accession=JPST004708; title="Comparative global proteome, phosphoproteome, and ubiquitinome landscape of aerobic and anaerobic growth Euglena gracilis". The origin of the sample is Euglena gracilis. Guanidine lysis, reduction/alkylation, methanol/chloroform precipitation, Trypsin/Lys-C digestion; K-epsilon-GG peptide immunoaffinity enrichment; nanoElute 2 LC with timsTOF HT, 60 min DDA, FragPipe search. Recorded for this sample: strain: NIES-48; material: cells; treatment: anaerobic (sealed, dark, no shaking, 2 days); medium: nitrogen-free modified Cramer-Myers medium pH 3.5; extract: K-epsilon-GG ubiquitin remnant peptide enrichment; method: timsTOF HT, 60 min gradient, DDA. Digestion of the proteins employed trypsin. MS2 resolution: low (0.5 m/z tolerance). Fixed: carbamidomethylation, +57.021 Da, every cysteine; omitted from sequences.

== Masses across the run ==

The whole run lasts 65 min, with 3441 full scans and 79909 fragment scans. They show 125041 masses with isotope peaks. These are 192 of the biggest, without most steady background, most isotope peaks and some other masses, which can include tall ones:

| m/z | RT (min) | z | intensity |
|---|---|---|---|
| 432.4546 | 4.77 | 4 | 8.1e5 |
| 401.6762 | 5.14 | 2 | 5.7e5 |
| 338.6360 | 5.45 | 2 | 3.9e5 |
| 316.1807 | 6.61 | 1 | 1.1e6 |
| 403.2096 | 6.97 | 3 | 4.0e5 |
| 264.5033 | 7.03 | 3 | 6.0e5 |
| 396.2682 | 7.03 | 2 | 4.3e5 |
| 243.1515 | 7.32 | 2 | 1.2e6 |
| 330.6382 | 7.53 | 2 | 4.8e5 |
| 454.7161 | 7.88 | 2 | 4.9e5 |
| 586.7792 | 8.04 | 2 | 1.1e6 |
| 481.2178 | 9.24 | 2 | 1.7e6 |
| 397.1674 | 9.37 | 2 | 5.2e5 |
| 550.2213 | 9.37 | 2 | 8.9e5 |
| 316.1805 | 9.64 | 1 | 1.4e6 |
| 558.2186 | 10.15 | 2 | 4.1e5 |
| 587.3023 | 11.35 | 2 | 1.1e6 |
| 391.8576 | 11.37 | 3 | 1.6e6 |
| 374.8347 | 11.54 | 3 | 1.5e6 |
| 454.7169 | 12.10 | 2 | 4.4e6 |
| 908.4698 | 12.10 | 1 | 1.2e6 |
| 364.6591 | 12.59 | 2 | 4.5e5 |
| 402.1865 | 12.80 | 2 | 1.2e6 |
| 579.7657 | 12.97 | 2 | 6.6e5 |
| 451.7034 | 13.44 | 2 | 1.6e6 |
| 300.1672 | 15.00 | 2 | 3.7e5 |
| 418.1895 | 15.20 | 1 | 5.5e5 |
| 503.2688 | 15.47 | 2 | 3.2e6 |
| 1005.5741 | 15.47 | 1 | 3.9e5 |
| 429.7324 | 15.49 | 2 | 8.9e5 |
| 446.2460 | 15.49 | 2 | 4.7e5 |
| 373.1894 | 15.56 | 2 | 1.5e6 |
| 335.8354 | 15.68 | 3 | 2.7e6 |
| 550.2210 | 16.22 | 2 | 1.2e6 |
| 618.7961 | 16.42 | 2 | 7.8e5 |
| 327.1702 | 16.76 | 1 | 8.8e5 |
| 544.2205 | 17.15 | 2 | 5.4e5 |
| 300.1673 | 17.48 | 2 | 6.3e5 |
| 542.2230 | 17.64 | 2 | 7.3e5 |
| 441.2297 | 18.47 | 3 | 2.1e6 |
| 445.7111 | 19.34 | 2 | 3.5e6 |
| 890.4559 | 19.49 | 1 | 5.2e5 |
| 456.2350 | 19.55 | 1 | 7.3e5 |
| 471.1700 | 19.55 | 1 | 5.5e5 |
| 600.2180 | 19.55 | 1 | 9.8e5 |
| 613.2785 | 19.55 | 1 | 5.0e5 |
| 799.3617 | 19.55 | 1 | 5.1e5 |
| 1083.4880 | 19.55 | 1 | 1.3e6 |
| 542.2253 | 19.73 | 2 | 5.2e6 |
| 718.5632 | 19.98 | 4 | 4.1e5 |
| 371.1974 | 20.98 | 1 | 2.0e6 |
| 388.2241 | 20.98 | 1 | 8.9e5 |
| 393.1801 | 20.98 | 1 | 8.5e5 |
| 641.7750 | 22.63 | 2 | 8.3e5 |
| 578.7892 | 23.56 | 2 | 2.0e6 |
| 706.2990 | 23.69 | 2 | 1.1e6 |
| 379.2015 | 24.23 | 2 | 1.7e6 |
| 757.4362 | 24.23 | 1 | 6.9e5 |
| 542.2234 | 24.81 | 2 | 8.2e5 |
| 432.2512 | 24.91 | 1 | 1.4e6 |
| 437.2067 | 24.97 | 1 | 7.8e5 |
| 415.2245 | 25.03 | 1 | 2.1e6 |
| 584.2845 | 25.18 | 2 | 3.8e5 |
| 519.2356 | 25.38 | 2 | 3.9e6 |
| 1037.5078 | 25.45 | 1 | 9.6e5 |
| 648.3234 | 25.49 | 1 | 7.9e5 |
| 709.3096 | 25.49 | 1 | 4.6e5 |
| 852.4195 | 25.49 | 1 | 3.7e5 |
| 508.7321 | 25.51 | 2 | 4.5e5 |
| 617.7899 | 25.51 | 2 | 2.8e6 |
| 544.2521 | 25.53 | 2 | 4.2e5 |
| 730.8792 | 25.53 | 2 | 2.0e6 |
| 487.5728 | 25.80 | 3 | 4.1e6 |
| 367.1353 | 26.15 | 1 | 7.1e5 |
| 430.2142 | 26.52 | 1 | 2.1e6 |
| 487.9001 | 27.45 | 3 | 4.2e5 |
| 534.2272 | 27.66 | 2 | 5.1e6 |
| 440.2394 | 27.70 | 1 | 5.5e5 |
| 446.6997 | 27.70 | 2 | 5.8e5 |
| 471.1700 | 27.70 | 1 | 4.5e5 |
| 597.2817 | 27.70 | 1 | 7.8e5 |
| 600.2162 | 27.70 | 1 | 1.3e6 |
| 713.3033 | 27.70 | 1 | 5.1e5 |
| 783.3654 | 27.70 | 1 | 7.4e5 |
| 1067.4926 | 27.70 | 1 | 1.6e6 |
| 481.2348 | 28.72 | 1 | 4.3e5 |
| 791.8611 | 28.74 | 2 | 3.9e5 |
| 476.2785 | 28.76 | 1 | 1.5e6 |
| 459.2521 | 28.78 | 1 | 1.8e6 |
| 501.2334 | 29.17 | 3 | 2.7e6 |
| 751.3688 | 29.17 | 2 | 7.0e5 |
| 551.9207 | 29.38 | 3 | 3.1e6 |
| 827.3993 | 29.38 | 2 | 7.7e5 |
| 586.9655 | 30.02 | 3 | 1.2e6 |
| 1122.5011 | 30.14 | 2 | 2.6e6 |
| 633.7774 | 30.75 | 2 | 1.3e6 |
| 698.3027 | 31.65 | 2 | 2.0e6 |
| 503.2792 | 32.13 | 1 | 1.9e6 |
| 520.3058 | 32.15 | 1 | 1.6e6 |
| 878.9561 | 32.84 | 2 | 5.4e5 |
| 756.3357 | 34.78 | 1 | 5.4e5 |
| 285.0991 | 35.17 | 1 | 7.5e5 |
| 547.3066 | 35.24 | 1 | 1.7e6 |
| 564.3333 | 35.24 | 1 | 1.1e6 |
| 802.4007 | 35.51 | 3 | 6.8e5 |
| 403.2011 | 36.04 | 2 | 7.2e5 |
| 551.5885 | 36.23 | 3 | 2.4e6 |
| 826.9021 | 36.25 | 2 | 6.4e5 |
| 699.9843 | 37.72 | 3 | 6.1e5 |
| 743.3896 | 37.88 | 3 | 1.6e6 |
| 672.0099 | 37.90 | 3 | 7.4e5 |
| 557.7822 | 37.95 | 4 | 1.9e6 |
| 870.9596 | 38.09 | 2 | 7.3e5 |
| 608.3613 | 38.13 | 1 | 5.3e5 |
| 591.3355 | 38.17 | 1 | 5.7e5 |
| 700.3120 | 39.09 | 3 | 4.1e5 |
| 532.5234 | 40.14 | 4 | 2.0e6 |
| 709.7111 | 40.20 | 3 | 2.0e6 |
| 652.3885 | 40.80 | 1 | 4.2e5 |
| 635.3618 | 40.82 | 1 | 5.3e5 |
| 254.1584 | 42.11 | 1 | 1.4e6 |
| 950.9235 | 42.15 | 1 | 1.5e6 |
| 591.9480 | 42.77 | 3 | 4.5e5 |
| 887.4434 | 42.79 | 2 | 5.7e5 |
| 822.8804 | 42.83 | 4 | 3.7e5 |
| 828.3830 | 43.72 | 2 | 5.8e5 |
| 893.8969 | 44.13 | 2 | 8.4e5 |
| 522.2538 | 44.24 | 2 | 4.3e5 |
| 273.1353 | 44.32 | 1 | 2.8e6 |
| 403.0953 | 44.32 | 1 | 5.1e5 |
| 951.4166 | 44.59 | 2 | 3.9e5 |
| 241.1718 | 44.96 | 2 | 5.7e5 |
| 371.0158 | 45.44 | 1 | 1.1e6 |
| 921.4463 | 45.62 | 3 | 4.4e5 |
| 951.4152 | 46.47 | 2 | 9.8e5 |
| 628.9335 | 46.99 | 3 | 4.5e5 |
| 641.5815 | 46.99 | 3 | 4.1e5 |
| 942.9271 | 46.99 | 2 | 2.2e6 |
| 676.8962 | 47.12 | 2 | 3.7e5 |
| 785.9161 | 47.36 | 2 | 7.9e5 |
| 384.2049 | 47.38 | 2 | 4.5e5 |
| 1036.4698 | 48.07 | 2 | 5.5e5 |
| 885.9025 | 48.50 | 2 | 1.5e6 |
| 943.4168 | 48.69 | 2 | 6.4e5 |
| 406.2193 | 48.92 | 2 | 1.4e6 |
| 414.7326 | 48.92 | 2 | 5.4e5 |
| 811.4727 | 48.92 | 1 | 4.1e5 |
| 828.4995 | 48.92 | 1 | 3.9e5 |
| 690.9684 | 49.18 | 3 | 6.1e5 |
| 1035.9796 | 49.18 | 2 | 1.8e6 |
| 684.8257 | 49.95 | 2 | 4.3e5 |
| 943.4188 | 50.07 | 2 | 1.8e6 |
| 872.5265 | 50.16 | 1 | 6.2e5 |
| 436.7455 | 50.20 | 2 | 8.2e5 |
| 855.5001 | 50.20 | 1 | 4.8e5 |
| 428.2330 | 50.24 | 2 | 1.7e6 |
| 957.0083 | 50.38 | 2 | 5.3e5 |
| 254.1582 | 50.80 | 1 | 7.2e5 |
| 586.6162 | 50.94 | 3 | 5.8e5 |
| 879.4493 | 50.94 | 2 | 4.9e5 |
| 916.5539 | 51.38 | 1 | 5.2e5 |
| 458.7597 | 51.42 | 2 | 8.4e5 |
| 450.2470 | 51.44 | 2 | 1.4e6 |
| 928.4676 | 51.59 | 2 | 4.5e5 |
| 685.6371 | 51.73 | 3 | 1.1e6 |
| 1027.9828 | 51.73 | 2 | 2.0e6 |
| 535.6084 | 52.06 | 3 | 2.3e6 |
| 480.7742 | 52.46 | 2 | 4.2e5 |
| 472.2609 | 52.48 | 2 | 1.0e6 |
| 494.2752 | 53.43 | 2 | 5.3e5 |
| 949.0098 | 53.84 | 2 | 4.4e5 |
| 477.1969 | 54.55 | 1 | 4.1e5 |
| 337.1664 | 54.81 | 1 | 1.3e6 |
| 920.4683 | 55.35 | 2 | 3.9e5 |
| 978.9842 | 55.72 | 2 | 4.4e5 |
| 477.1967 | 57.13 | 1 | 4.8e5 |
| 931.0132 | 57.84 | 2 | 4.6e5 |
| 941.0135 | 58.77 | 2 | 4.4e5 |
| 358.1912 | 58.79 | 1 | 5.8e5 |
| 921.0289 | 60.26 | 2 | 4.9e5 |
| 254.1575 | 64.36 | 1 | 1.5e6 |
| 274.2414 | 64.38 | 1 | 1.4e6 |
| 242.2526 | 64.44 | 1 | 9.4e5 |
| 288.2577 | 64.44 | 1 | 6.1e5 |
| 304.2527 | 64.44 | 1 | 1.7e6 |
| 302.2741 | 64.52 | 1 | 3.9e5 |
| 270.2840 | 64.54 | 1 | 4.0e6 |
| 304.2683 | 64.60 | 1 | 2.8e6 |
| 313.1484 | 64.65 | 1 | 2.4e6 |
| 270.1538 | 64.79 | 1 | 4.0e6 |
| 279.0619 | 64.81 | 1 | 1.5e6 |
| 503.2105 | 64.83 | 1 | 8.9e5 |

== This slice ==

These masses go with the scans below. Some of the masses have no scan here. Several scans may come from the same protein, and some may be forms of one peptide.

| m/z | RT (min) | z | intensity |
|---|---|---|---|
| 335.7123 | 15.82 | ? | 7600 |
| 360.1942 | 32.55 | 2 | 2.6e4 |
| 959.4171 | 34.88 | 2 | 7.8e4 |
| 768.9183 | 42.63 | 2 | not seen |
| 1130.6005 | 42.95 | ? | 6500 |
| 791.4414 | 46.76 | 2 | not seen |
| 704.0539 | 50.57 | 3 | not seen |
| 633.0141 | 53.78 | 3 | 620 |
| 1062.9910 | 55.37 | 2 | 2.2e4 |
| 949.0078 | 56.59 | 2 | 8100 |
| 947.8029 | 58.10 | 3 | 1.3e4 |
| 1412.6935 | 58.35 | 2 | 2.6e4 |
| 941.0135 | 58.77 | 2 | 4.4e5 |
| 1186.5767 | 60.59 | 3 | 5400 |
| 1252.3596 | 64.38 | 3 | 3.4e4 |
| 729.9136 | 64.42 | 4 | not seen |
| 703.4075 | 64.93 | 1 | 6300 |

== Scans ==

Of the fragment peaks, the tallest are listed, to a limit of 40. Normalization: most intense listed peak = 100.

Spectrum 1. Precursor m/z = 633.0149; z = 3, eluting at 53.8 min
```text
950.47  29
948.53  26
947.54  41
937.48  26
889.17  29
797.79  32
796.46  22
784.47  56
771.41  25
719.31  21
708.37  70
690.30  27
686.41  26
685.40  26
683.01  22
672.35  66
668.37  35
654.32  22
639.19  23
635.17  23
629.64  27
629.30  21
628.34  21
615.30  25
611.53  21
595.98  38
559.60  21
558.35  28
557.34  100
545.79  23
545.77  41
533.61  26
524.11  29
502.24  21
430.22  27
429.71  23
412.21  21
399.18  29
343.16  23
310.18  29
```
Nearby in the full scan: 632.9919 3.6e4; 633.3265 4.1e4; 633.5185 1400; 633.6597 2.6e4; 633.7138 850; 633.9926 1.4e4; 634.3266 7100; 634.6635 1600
Identified fragments: y5 = 557.34, y6 +Q = 685.40, y6^2 = 343.16, y7 +V = 784.47, y8 +Y = 947.54, b5 = 502.24, b9 = 950.47, b13^2 = 719.31, y6-NH3 = 668.37, b6-H2O = 615.30, y5 M+1 = 558.35, y8 M+1 = 948.53
Candidate: LAM[Oxidation]VAMLGFYVQPLVTK
Reliability: 65%
Other possibilities: LAMVAM[Oxidation]LGFYVQPLVTK (confidence 20%)
The doubt is over which residue is modified.
From: Light harvesting chlorophyll a /b binding protein of PSII (LHCPII, Q39725, Euglena gracilis)

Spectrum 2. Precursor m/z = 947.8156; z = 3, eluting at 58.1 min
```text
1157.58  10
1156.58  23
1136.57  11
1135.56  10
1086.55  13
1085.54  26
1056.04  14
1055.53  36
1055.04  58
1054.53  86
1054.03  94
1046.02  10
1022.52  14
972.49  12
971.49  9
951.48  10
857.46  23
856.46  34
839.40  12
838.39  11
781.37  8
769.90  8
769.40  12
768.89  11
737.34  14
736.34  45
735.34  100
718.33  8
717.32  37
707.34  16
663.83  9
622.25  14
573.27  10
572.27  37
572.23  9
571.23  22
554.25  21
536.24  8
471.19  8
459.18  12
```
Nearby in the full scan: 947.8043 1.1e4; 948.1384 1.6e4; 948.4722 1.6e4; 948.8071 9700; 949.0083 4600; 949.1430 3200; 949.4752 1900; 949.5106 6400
Identified fragments: y8 = 856.46, y9 +D = 971.49, y10 +N = 1085.54, y11 +A = 1156.58, y13^2 +GL = 663.83, y15^2 +PL = 769.40, y21^2 = 1054.03, b4 = 459.18, b5 +L = 572.27, b6 +Y = 735.34, y8-NH3 = 839.40, b5-H2O = 554.25, b6-H2O = 717.32, a6 = 707.34, b6-H2O M+1 = 718.33, b6 M+1 = 736.34, y8 M+1 = 857.46, y10 M+1 = 1086.55, y11 M+1 = 1157.58
Candidate: ELDTLYPGGPFDPLGLANDPDALAELK
Reliability: 90%
Other possibilities: none
From: Light harvesting chlorophyll a /b binding protein of PSII (LHCPII, Q39725, Euglena gracilis)

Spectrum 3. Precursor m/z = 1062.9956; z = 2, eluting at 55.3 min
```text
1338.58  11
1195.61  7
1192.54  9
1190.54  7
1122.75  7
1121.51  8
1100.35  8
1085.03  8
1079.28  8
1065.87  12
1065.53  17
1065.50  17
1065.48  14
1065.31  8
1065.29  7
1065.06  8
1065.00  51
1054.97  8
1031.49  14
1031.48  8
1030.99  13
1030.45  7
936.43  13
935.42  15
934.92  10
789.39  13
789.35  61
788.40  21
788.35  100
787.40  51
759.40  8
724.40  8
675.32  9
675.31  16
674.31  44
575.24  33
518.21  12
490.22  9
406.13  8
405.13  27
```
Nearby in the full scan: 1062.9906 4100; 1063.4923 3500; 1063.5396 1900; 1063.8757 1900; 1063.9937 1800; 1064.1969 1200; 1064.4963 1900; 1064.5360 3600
Identified fragments: y6 = 788.35, y7 +F = 935.42, y8 +W = 1121.51, y10 +GC = 1338.58, y15^2 = 934.92, b3 +WAM[Oxidation] = 405.13, b4 +L = 518.21, b5 +G = 575.24, b6 +V = 674.31, b7 +L = 787.40, b10 +GCW = 1190.54, a4 = 490.22, a7 = 759.40, precursor-NH3^2 = 1054.97, b3 M+1 = 406.13, b6 M+1 = 675.31
Candidate: WAM[Oxidation]LGVLGCWFPECINR
Reliability: 99%
Other possibilities: none
From: Light harvesting chlorophyll a /b binding protein of PSII (LHCPII, Q39725, Euglena gracilis)

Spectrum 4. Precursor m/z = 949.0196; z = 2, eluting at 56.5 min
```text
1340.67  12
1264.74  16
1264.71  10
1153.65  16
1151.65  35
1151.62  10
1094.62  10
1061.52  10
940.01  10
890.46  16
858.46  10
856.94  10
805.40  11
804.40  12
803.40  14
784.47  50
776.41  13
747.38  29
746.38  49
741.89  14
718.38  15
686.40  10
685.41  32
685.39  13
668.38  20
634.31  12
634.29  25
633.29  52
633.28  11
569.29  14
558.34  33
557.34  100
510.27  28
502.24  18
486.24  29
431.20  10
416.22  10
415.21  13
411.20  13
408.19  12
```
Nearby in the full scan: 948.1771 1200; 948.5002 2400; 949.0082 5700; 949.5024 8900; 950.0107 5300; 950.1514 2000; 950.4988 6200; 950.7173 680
Identified fragments: y5 = 557.34, y6 +Q = 685.41, y7 +V = 784.47, y9 +FY = 1094.62, y10 +G = 1151.65, y11 +L = 1264.74, y13^2 +AM[Oxidation] = 741.89, y15^2 +MV = 856.94, b4 = 415.21, b5 +A = 486.24, b6 +M[Oxidation] = 633.29, b7 +L = 746.38, b8 +G = 803.40, b12 = 1340.67, y6-NH3 = 668.38, a7 = 718.38, precursor-H2O^2 = 940.01, y5 M+1 = 558.34, b6 M+1 = 634.29, y6 M+1 = 686.40, b7 M+1 = 747.38
Candidate: LAMVAM[Oxidation]LGFYVQPLVTK
Reliability: 80%
Other possibilities: LAM[Oxidation]VAMLGFYVQPLVTK (confidence 20%)
The doubt is over which residue is modified.
From: Light harvesting chlorophyll a /b binding protein of PSII (LHCPII, Q39725, Euglena gracilis)

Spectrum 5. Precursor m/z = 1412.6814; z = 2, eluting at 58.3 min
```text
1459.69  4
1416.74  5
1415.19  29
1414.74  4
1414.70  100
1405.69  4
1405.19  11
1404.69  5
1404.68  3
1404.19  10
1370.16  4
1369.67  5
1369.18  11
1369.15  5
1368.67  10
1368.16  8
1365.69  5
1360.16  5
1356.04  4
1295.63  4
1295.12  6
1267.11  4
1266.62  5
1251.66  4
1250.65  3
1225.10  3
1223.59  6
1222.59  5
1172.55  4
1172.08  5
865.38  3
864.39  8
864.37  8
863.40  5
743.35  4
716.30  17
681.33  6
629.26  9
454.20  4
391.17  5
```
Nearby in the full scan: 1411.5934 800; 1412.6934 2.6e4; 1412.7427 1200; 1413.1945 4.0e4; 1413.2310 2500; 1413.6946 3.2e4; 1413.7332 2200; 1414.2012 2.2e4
Identified fragments: y6 = 629.26, y7 +S = 716.30, y8 +F = 863.40, y14 = 1459.69, b5 = 454.20, b7 +NL = 681.33, b12 = 1250.65, b13 +D = 1365.69, b22^2 = 1172.08, a12 = 1222.59, b26^2 or y26-H2O^2 = 1368.16
Candidate: AGPVENLTFHLADPSANNIFSFTSGFA
Reliability: 90%
Other possibilities: none
From: Light harvesting chlorophyll a /b binding protein of PSII (LHCPII, Q39725, Euglena gracilis)

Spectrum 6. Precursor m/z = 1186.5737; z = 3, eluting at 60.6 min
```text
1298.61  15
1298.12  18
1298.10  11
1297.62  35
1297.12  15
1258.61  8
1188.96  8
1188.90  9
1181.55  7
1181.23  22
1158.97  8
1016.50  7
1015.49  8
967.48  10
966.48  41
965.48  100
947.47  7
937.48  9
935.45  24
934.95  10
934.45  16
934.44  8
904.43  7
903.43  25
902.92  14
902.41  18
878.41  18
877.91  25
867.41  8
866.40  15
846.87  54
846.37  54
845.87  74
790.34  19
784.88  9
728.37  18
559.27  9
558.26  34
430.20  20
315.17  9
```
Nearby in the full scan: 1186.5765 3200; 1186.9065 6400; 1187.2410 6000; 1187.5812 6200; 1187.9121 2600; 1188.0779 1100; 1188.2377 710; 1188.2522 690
Identified fragments: y3 +PAK = 315.17, y4 +D = 430.20, y6 +GA = 558.26, y8 +GL = 728.37, y11 +DTA = 1015.49, y13 +GW = 1258.61, y17^2 = 845.87, y18^2 +L = 902.41, y25^2 = 1297.12, b8 = 866.40, b9 +V = 965.48, b14^2 = 784.88, b16^2 +GE = 877.91, b17^2 +L = 934.45, b9-H2O = 947.47, a9 = 937.48, y6 M+1 = 559.27, b8 M+1 = 867.41, b9 M+1 = 966.48
Candidate: WLGGFTGFVPEYLTGELPGDYGWDTAGLGADPAK
Reliability: 90%
Other possibilities: none
From: Light harvesting chlorophyll a /b binding protein of PSII (LHCPII, Q39725, Euglena gracilis)

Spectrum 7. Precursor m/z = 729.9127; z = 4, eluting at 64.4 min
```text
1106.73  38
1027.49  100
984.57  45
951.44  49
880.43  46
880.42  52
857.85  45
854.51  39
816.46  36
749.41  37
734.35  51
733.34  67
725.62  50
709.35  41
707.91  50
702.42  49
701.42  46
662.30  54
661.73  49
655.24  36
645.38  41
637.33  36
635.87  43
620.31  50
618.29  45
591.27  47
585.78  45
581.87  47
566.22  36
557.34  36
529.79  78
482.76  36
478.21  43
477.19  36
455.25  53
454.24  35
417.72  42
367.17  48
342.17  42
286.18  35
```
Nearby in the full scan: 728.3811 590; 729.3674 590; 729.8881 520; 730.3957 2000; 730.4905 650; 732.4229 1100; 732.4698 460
Identified fragments: y4 = 591.27, y5 +A = 662.30, y6 +A = 733.34, y7 +F = 880.42, y8 +F = 1027.49, b7 = 749.41, b12^2 = 645.38, b13^2 +L = 701.42, b6-H2O = 618.29, precursor-H2O^4 = 725.62
Candidate: LIHASNLLLTLVLELVFFFAAETWR
Reliability: 90%
Other possibilities: none
From: Light harvesting chlorophyll a /b binding protein of PSII (LHCPII, Q39725, Euglena gracilis)

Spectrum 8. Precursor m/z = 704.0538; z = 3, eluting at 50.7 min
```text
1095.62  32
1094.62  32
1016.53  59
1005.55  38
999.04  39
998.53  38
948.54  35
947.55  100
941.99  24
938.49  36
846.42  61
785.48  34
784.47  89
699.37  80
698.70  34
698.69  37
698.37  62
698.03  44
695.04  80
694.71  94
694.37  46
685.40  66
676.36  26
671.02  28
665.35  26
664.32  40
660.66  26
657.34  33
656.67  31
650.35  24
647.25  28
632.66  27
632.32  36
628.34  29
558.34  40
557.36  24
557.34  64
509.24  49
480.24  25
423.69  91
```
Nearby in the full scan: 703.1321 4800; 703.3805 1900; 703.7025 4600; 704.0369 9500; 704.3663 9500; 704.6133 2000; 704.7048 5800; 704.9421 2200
Identified fragments: y5 = 557.34, y6 +Q = 685.40, y7 +V = 784.47, y8 +Y = 947.55, y9 +F = 1094.62, y11^2 +LG = 632.66, b6 = 628.34, b7 +A = 699.37, b8 +M[Oxidation] = 846.42, b8^2 = 423.69, b9^2 +L = 480.24, b10 +G = 1016.53, b10^2 = 509.24, b12^2 +FY = 664.32, precursor-H2O^3 = 698.37, y7 M+1 = 785.48, y8 M+1 = 948.54
Candidate: GRLAMVAM[Oxidation]LGFYVQPLVTK
Reliability: 80%
Other possibilities: GRLAM[Oxidation]VAMLGFYVQPLVTK (confidence 20%)
The doubt is over which residue is modified.
From: Light harvesting chlorophyll a /b binding protein of PSII (LHCPII, Q39725, Euglena gracilis)

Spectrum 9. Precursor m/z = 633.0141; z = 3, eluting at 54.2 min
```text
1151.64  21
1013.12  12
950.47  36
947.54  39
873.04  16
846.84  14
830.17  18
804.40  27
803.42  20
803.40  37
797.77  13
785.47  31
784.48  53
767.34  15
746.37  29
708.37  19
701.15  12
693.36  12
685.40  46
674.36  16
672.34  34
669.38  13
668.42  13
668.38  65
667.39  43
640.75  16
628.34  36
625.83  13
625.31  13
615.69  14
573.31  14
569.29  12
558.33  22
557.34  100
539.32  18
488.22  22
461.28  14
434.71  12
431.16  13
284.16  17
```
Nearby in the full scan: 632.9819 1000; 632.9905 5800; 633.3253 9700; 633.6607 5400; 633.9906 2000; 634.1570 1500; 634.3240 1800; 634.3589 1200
Identified fragments: y5 = 557.34, y6 +Q = 685.40, y7 +V = 784.48, y8 +Y = 947.54, y10 +GF = 1151.64, b4 = 431.16, b7 +AML = 746.37, b8 +G = 803.40, b9 +F = 950.47, y6-H2O = 667.39, y6-NH3 = 668.38, y5 M+1 = 558.33, y7 M+1 = 785.47
Candidate: LAM[Oxidation]VAMLGFYVQPLVTK
Reliability: 65%
Other possibilities: LAMVAM[Oxidation]LGFYVQPLVTK (confidence 25%)
The doubt is over which residue is modified.
From: Light harvesting chlorophyll a /b binding protein of PSII (LHCPII, Q39725, Euglena gracilis)

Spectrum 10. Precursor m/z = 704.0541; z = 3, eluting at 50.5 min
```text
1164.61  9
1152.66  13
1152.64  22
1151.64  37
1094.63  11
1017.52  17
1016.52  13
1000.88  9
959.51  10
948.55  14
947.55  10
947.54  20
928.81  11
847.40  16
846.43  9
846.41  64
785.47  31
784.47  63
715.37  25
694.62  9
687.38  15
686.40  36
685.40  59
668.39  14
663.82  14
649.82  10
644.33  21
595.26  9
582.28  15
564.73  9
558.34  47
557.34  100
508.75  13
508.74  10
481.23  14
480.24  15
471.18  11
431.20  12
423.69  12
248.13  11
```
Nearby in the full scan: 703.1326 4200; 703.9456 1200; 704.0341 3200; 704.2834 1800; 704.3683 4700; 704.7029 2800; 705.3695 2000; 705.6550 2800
Identified fragments: y2 +TK = 248.13, y5 +PLV = 557.34, y6 +Q = 685.40, y7 +V = 784.47, y8 +Y = 947.54, y9 +F = 1094.63, y10 +G = 1151.64, b6 = 644.33, b7 +A = 715.37, b8 +M = 846.41, b8^2 = 423.69, b9 +L = 959.51, b9^2 = 480.24, b10 +G = 1016.52, b10^2 = 508.75, b11^2 +F = 582.28, b12^2 +Y = 663.82, y6-NH3 = 668.39, y5 M+1 = 558.34, y7 M+1 = 785.47, y10 M+1 = 1152.64
Candidate: GRLAM[Oxidation]VAMLGFYVQPLVTK
Reliability: 95%
Other possibilities: none
From: Light harvesting chlorophyll a /b binding protein of PSII (LHCPII, Q39725, Euglena gracilis)

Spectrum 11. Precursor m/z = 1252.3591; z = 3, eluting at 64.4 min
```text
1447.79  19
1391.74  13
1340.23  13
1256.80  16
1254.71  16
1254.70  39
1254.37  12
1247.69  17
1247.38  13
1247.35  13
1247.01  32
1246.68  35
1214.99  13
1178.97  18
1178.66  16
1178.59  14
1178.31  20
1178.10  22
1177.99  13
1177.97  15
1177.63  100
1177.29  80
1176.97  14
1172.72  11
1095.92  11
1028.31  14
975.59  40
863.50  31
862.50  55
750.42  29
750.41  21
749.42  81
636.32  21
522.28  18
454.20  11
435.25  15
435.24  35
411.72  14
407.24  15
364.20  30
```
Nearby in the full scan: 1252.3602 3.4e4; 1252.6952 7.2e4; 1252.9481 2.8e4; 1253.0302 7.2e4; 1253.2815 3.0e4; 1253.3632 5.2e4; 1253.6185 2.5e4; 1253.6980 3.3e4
Identified fragments: y21^2 = 1177.63, y24^2 +LVL = 1340.23, y33^3 = 1214.99, b3 +LIH = 364.20, b4 +A = 435.24, b5 +S = 522.28, b6 +N = 636.32, b7 +L = 749.42, b8 +L = 862.50, b9 +L = 975.59, b29^3 = 1095.92, y5-NH3 = 454.20, b11-NH3 = 1172.72, a4 = 407.24, precursor-H2O^3 = 1246.68, b7 M+1 = 750.41, b8 M+1 = 863.50
Candidate: LIHASNLLLTLVLELVFFFAAETWREAGEGPLGK
Reliability: 90%
Other possibilities: none
From: Light harvesting chlorophyll a /b binding protein of PSII (LHCPII, Q39725, Euglena gracilis)

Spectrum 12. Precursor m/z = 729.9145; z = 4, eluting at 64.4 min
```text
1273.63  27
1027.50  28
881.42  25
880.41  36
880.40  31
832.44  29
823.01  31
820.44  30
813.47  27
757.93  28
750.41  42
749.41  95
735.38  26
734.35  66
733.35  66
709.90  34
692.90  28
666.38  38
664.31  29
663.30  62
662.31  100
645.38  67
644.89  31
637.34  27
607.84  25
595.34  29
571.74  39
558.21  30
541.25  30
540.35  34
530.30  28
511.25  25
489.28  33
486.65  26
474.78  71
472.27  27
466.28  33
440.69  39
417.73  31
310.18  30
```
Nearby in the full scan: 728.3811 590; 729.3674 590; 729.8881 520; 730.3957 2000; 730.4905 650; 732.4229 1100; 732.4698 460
Same precursor as scan 7 and at about the same time. The peaks in common include that scan's b7, b12^2, y5, y6, y7 and y8.
Identified fragments: y5 = 662.31, y6 +A = 733.35, y7 +F = 880.41, y7^2 = 440.69, y8 +F = 1027.50, y10 +VF = 1273.63, y10^2 = 637.34, b7 = 749.41, b11^2 = 595.34, b12^2 +V = 645.38, b15^2 +LEL = 823.01, b15-H2O^2 = 813.47, b13-NH3^2 or b13-H2O^2 = 692.90, b7 M+1 = 750.41, y7 M+1 = 881.42
Candidate: LIHASNLLLTLVLELVFFFAAETWR
Reliability: 90%
Other possibilities: none
From: Light harvesting chlorophyll a /b binding protein of PSII (LHCPII, Q39725, Euglena gracilis)

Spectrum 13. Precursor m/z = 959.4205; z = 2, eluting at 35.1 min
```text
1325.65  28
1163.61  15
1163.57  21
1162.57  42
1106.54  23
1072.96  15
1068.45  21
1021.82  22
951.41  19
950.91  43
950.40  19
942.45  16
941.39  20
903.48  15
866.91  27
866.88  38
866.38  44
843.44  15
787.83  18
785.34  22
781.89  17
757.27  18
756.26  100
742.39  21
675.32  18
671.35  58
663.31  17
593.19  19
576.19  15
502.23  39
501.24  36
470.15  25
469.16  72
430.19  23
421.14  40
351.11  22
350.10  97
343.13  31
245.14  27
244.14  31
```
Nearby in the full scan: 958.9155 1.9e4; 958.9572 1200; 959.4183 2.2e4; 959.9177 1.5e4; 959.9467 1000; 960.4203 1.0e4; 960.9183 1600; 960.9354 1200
Identified fragments: y2 +PK = 244.14, y4 +AD = 430.19, y5 +A = 501.24, y7 +GL = 671.35, y8 +A = 742.39, y9 +T = 843.44, y12 +GFD = 1162.57, y13 +Y = 1325.65, y13^2 = 663.31, y17^2 = 866.38, b3 +GEY = 350.10, b4 +A = 421.14, b6 +GD = 593.19, b7 +Y = 756.26, y10-NH3 = 941.39, b6-NH3 = 576.19, a8 or y16^2 = 785.34, precursor-H2O^2 = 950.40, precursor-NH3^2 = 951.41, b3 M+1 = 351.11, b7 M+1 = 757.27, y12 M+1 = 1163.57
Candidate: GEYAGDYGFDTAGLAADPK
Reliability: 99%
Other possibilities: none
From: Light harvesting chlorophyll a /b binding protein of PSII (LHCPII, Q39725, Euglena gracilis)

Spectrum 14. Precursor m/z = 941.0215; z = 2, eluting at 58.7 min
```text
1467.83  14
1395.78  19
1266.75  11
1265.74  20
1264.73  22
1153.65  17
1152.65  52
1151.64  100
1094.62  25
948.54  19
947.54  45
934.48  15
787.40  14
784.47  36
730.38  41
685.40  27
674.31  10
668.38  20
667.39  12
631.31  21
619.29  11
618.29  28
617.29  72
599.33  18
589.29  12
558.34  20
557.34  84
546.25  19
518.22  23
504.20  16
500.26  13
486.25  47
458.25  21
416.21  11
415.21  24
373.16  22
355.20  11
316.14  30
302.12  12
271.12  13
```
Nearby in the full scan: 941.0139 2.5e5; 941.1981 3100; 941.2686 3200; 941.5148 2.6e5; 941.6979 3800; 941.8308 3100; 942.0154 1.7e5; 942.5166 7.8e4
Against scan 10, this peptide measures about 229.11 Da lighter. Recurring here: scan 10's y5, y6, y7, y8, y9 and y10. Moved by the same mass: scan 10's b6 to 415.21 (b4 here), b7 to 486.25 (b5 here), b8 to 617.29 (b6 here), b9 to 730.38 (b7 here), b10 to 787.40 (b8 here).
Identified fragments: y5 = 557.34, y6 +Q = 685.40, y7 +V = 784.47, y8 +Y = 947.54, y9 +F = 1094.62, y10 +G = 1151.64, y11 +L = 1264.73, y12 +M = 1395.78, b3 +LAM = 316.14, b4 +V = 415.21, b5 +A = 486.25, b6 +M = 617.29, b7 +L = 730.38, b8 +G = 787.40, b9 +F = 934.48, y6-H2O = 667.39, y6-NH3 = 668.38, b6-H2O = 599.33, a5 = 458.25, a6 = 589.29, y5 M+1 = 558.34, b6 M+1 = 618.29, y8 M+1 = 948.54, y10 M+1 = 1152.65, y11 M+1 = 1265.74
Candidate: LAMVAMLGFYVQPLVTK
Reliability: 99%
Other possibilities: none
From: Light harvesting chlorophyll a /b binding protein of PSII (LHCPII, Q39725, Euglena gracilis)

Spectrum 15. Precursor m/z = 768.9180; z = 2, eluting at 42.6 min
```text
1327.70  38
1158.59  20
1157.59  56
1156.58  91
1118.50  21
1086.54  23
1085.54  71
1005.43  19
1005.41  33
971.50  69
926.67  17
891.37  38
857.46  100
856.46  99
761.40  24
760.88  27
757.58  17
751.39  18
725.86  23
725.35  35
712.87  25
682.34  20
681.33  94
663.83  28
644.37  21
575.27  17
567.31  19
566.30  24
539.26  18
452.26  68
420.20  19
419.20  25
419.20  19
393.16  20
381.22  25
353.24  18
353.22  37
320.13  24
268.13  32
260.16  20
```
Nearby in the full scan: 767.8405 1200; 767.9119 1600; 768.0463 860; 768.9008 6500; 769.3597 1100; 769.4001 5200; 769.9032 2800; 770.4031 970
Relative to scan 2, this peptide measures about 1304.60 Da lighter. The peaks in common include scan 2's y8, y9, y10, y11 and y13^2.
Identified fragments: y2 +LK = 260.16, y6 = 644.37, y8 +PD = 856.46, y9 +D = 971.50, y10 +N = 1085.54, y11 +A = 1156.58, y13^2 +GL = 663.83, b3 +PLG = 268.13, b4 +L = 381.22, b5 +A = 452.26, b6 +N = 566.30, b7 +D = 681.33, b8-NH3 = 761.40, a4 = 353.22, precursor-NH3^2 = 760.88, b7 M+1 = 682.34, y10 M+1 = 1086.54, y11 M+1 = 1157.59
Candidate: PLGLANDPDALAELK
Reliability: 99%
Other possibilities: none
From: Light harvesting chlorophyll a /b binding protein of PSII (LHCPII, Q39725, Euglena gracilis)

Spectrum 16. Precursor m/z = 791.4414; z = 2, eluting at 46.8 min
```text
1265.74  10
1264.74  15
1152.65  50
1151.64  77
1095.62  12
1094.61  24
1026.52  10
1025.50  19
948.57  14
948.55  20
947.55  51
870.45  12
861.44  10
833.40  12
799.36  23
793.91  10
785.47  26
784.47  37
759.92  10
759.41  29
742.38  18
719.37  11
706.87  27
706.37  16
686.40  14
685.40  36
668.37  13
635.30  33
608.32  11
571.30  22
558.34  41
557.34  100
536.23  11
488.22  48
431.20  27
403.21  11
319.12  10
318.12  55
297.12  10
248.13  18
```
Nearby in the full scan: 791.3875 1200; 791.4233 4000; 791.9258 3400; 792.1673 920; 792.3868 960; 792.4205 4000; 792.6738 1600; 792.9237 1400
Against scan 10, the neutral mass is about 528.27 Da lighter. Recurring here: scan 10's y2, y5, y6, y7, y8, y9 and y10. Shifted by that mass: scan 10's b8 to 318.12 (b3 here), b9 to 431.20 (b4 here), b10 to 488.22 (b5 here).
Identified fragments: y2 +TK = 248.13, y5 +PLV = 557.34, y6 +Q = 685.40, y7 +V = 784.47, y8 +Y = 947.55, y9 +F = 1094.61, y10 +G = 1151.64, y11 +L = 1264.74, y12^2 +M[Oxidation] = 706.87, y13^2 +A = 742.38, b3 +VAM[Oxidation] = 318.12, b4 +L = 431.20, b5 +G = 488.22, b6 +F = 635.30, b9 +YVQ = 1025.50, y6-NH3 = 668.37, a4 = 403.21, y5 M+1 = 558.34, y6 M+1 = 686.40, y8 M+1 = 948.55, b9 M+1 = 1026.52, y9 M+1 = 1095.62, y10 M+1 = 1152.65, y11 M+1 = 1265.74
Candidate: VAM[Oxidation]LGFYVQPLVTK
Reliability: 99%
Other possibilities: none
From: Light harvesting chlorophyll a /b binding protein of PSII (LHCPII, Q39725, Euglena gracilis)

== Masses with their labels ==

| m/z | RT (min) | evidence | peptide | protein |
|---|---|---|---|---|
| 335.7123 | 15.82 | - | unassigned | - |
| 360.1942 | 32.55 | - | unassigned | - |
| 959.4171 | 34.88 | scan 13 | GEYAGDYGFDTAGLAADPK | LHCPII |
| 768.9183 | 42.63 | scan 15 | PLGLANDPDALAELK | LHCPII |
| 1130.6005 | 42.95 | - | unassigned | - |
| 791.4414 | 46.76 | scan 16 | VAM[Oxidation]LGFYVQPLVTK | LHCPII |
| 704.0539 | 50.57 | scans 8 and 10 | GRLAM[Oxidation]VAMLGFYVQPLVTK | LHCPII |
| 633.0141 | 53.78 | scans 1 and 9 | LAM[Oxidation]VAMLGFYVQPLVTK (site uncertain) | LHCPII |
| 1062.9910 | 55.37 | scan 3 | WAM[Oxidation]LGVLGCWFPECINR | LHCPII |
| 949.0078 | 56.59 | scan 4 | LAMVAM[Oxidation]LGFYVQPLVTK (site uncertain) | LHCPII |
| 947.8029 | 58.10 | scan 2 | ELDTLYPGGPFDPLGLANDPDALAELK | LHCPII |
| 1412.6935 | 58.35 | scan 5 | AGPVENLTFHLADPSANNIFSFTSGFA | LHCPII |
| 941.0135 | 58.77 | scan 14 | LAMVAMLGFYVQPLVTK | LHCPII |
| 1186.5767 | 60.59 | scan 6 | WLGGFTGFVPEYLTGELPGDYGWDTAGLGADPAK | LHCPII |
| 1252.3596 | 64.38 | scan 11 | LIHASNLLLTLVLELVFFFAAETWREAGEGPLGK | LHCPII |
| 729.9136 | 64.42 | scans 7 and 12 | LIHASNLLLTLVLELVFFFAAETWR | LHCPII |
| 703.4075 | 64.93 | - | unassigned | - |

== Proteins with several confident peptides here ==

- Scans 1, 2, 3, 4, 5, 6, 7, 8, 9, 10, 11, 12, 13, 14, 15 and 16: 11 peptides of Light harvesting chlorophyll a /b binding protein of PSII (LHCPII, Q39725, Euglena gracilis). These scans cover residues 272-298, 305-350, 382-400, 463-496, 845-878 and 892-908 of its 1055 residues.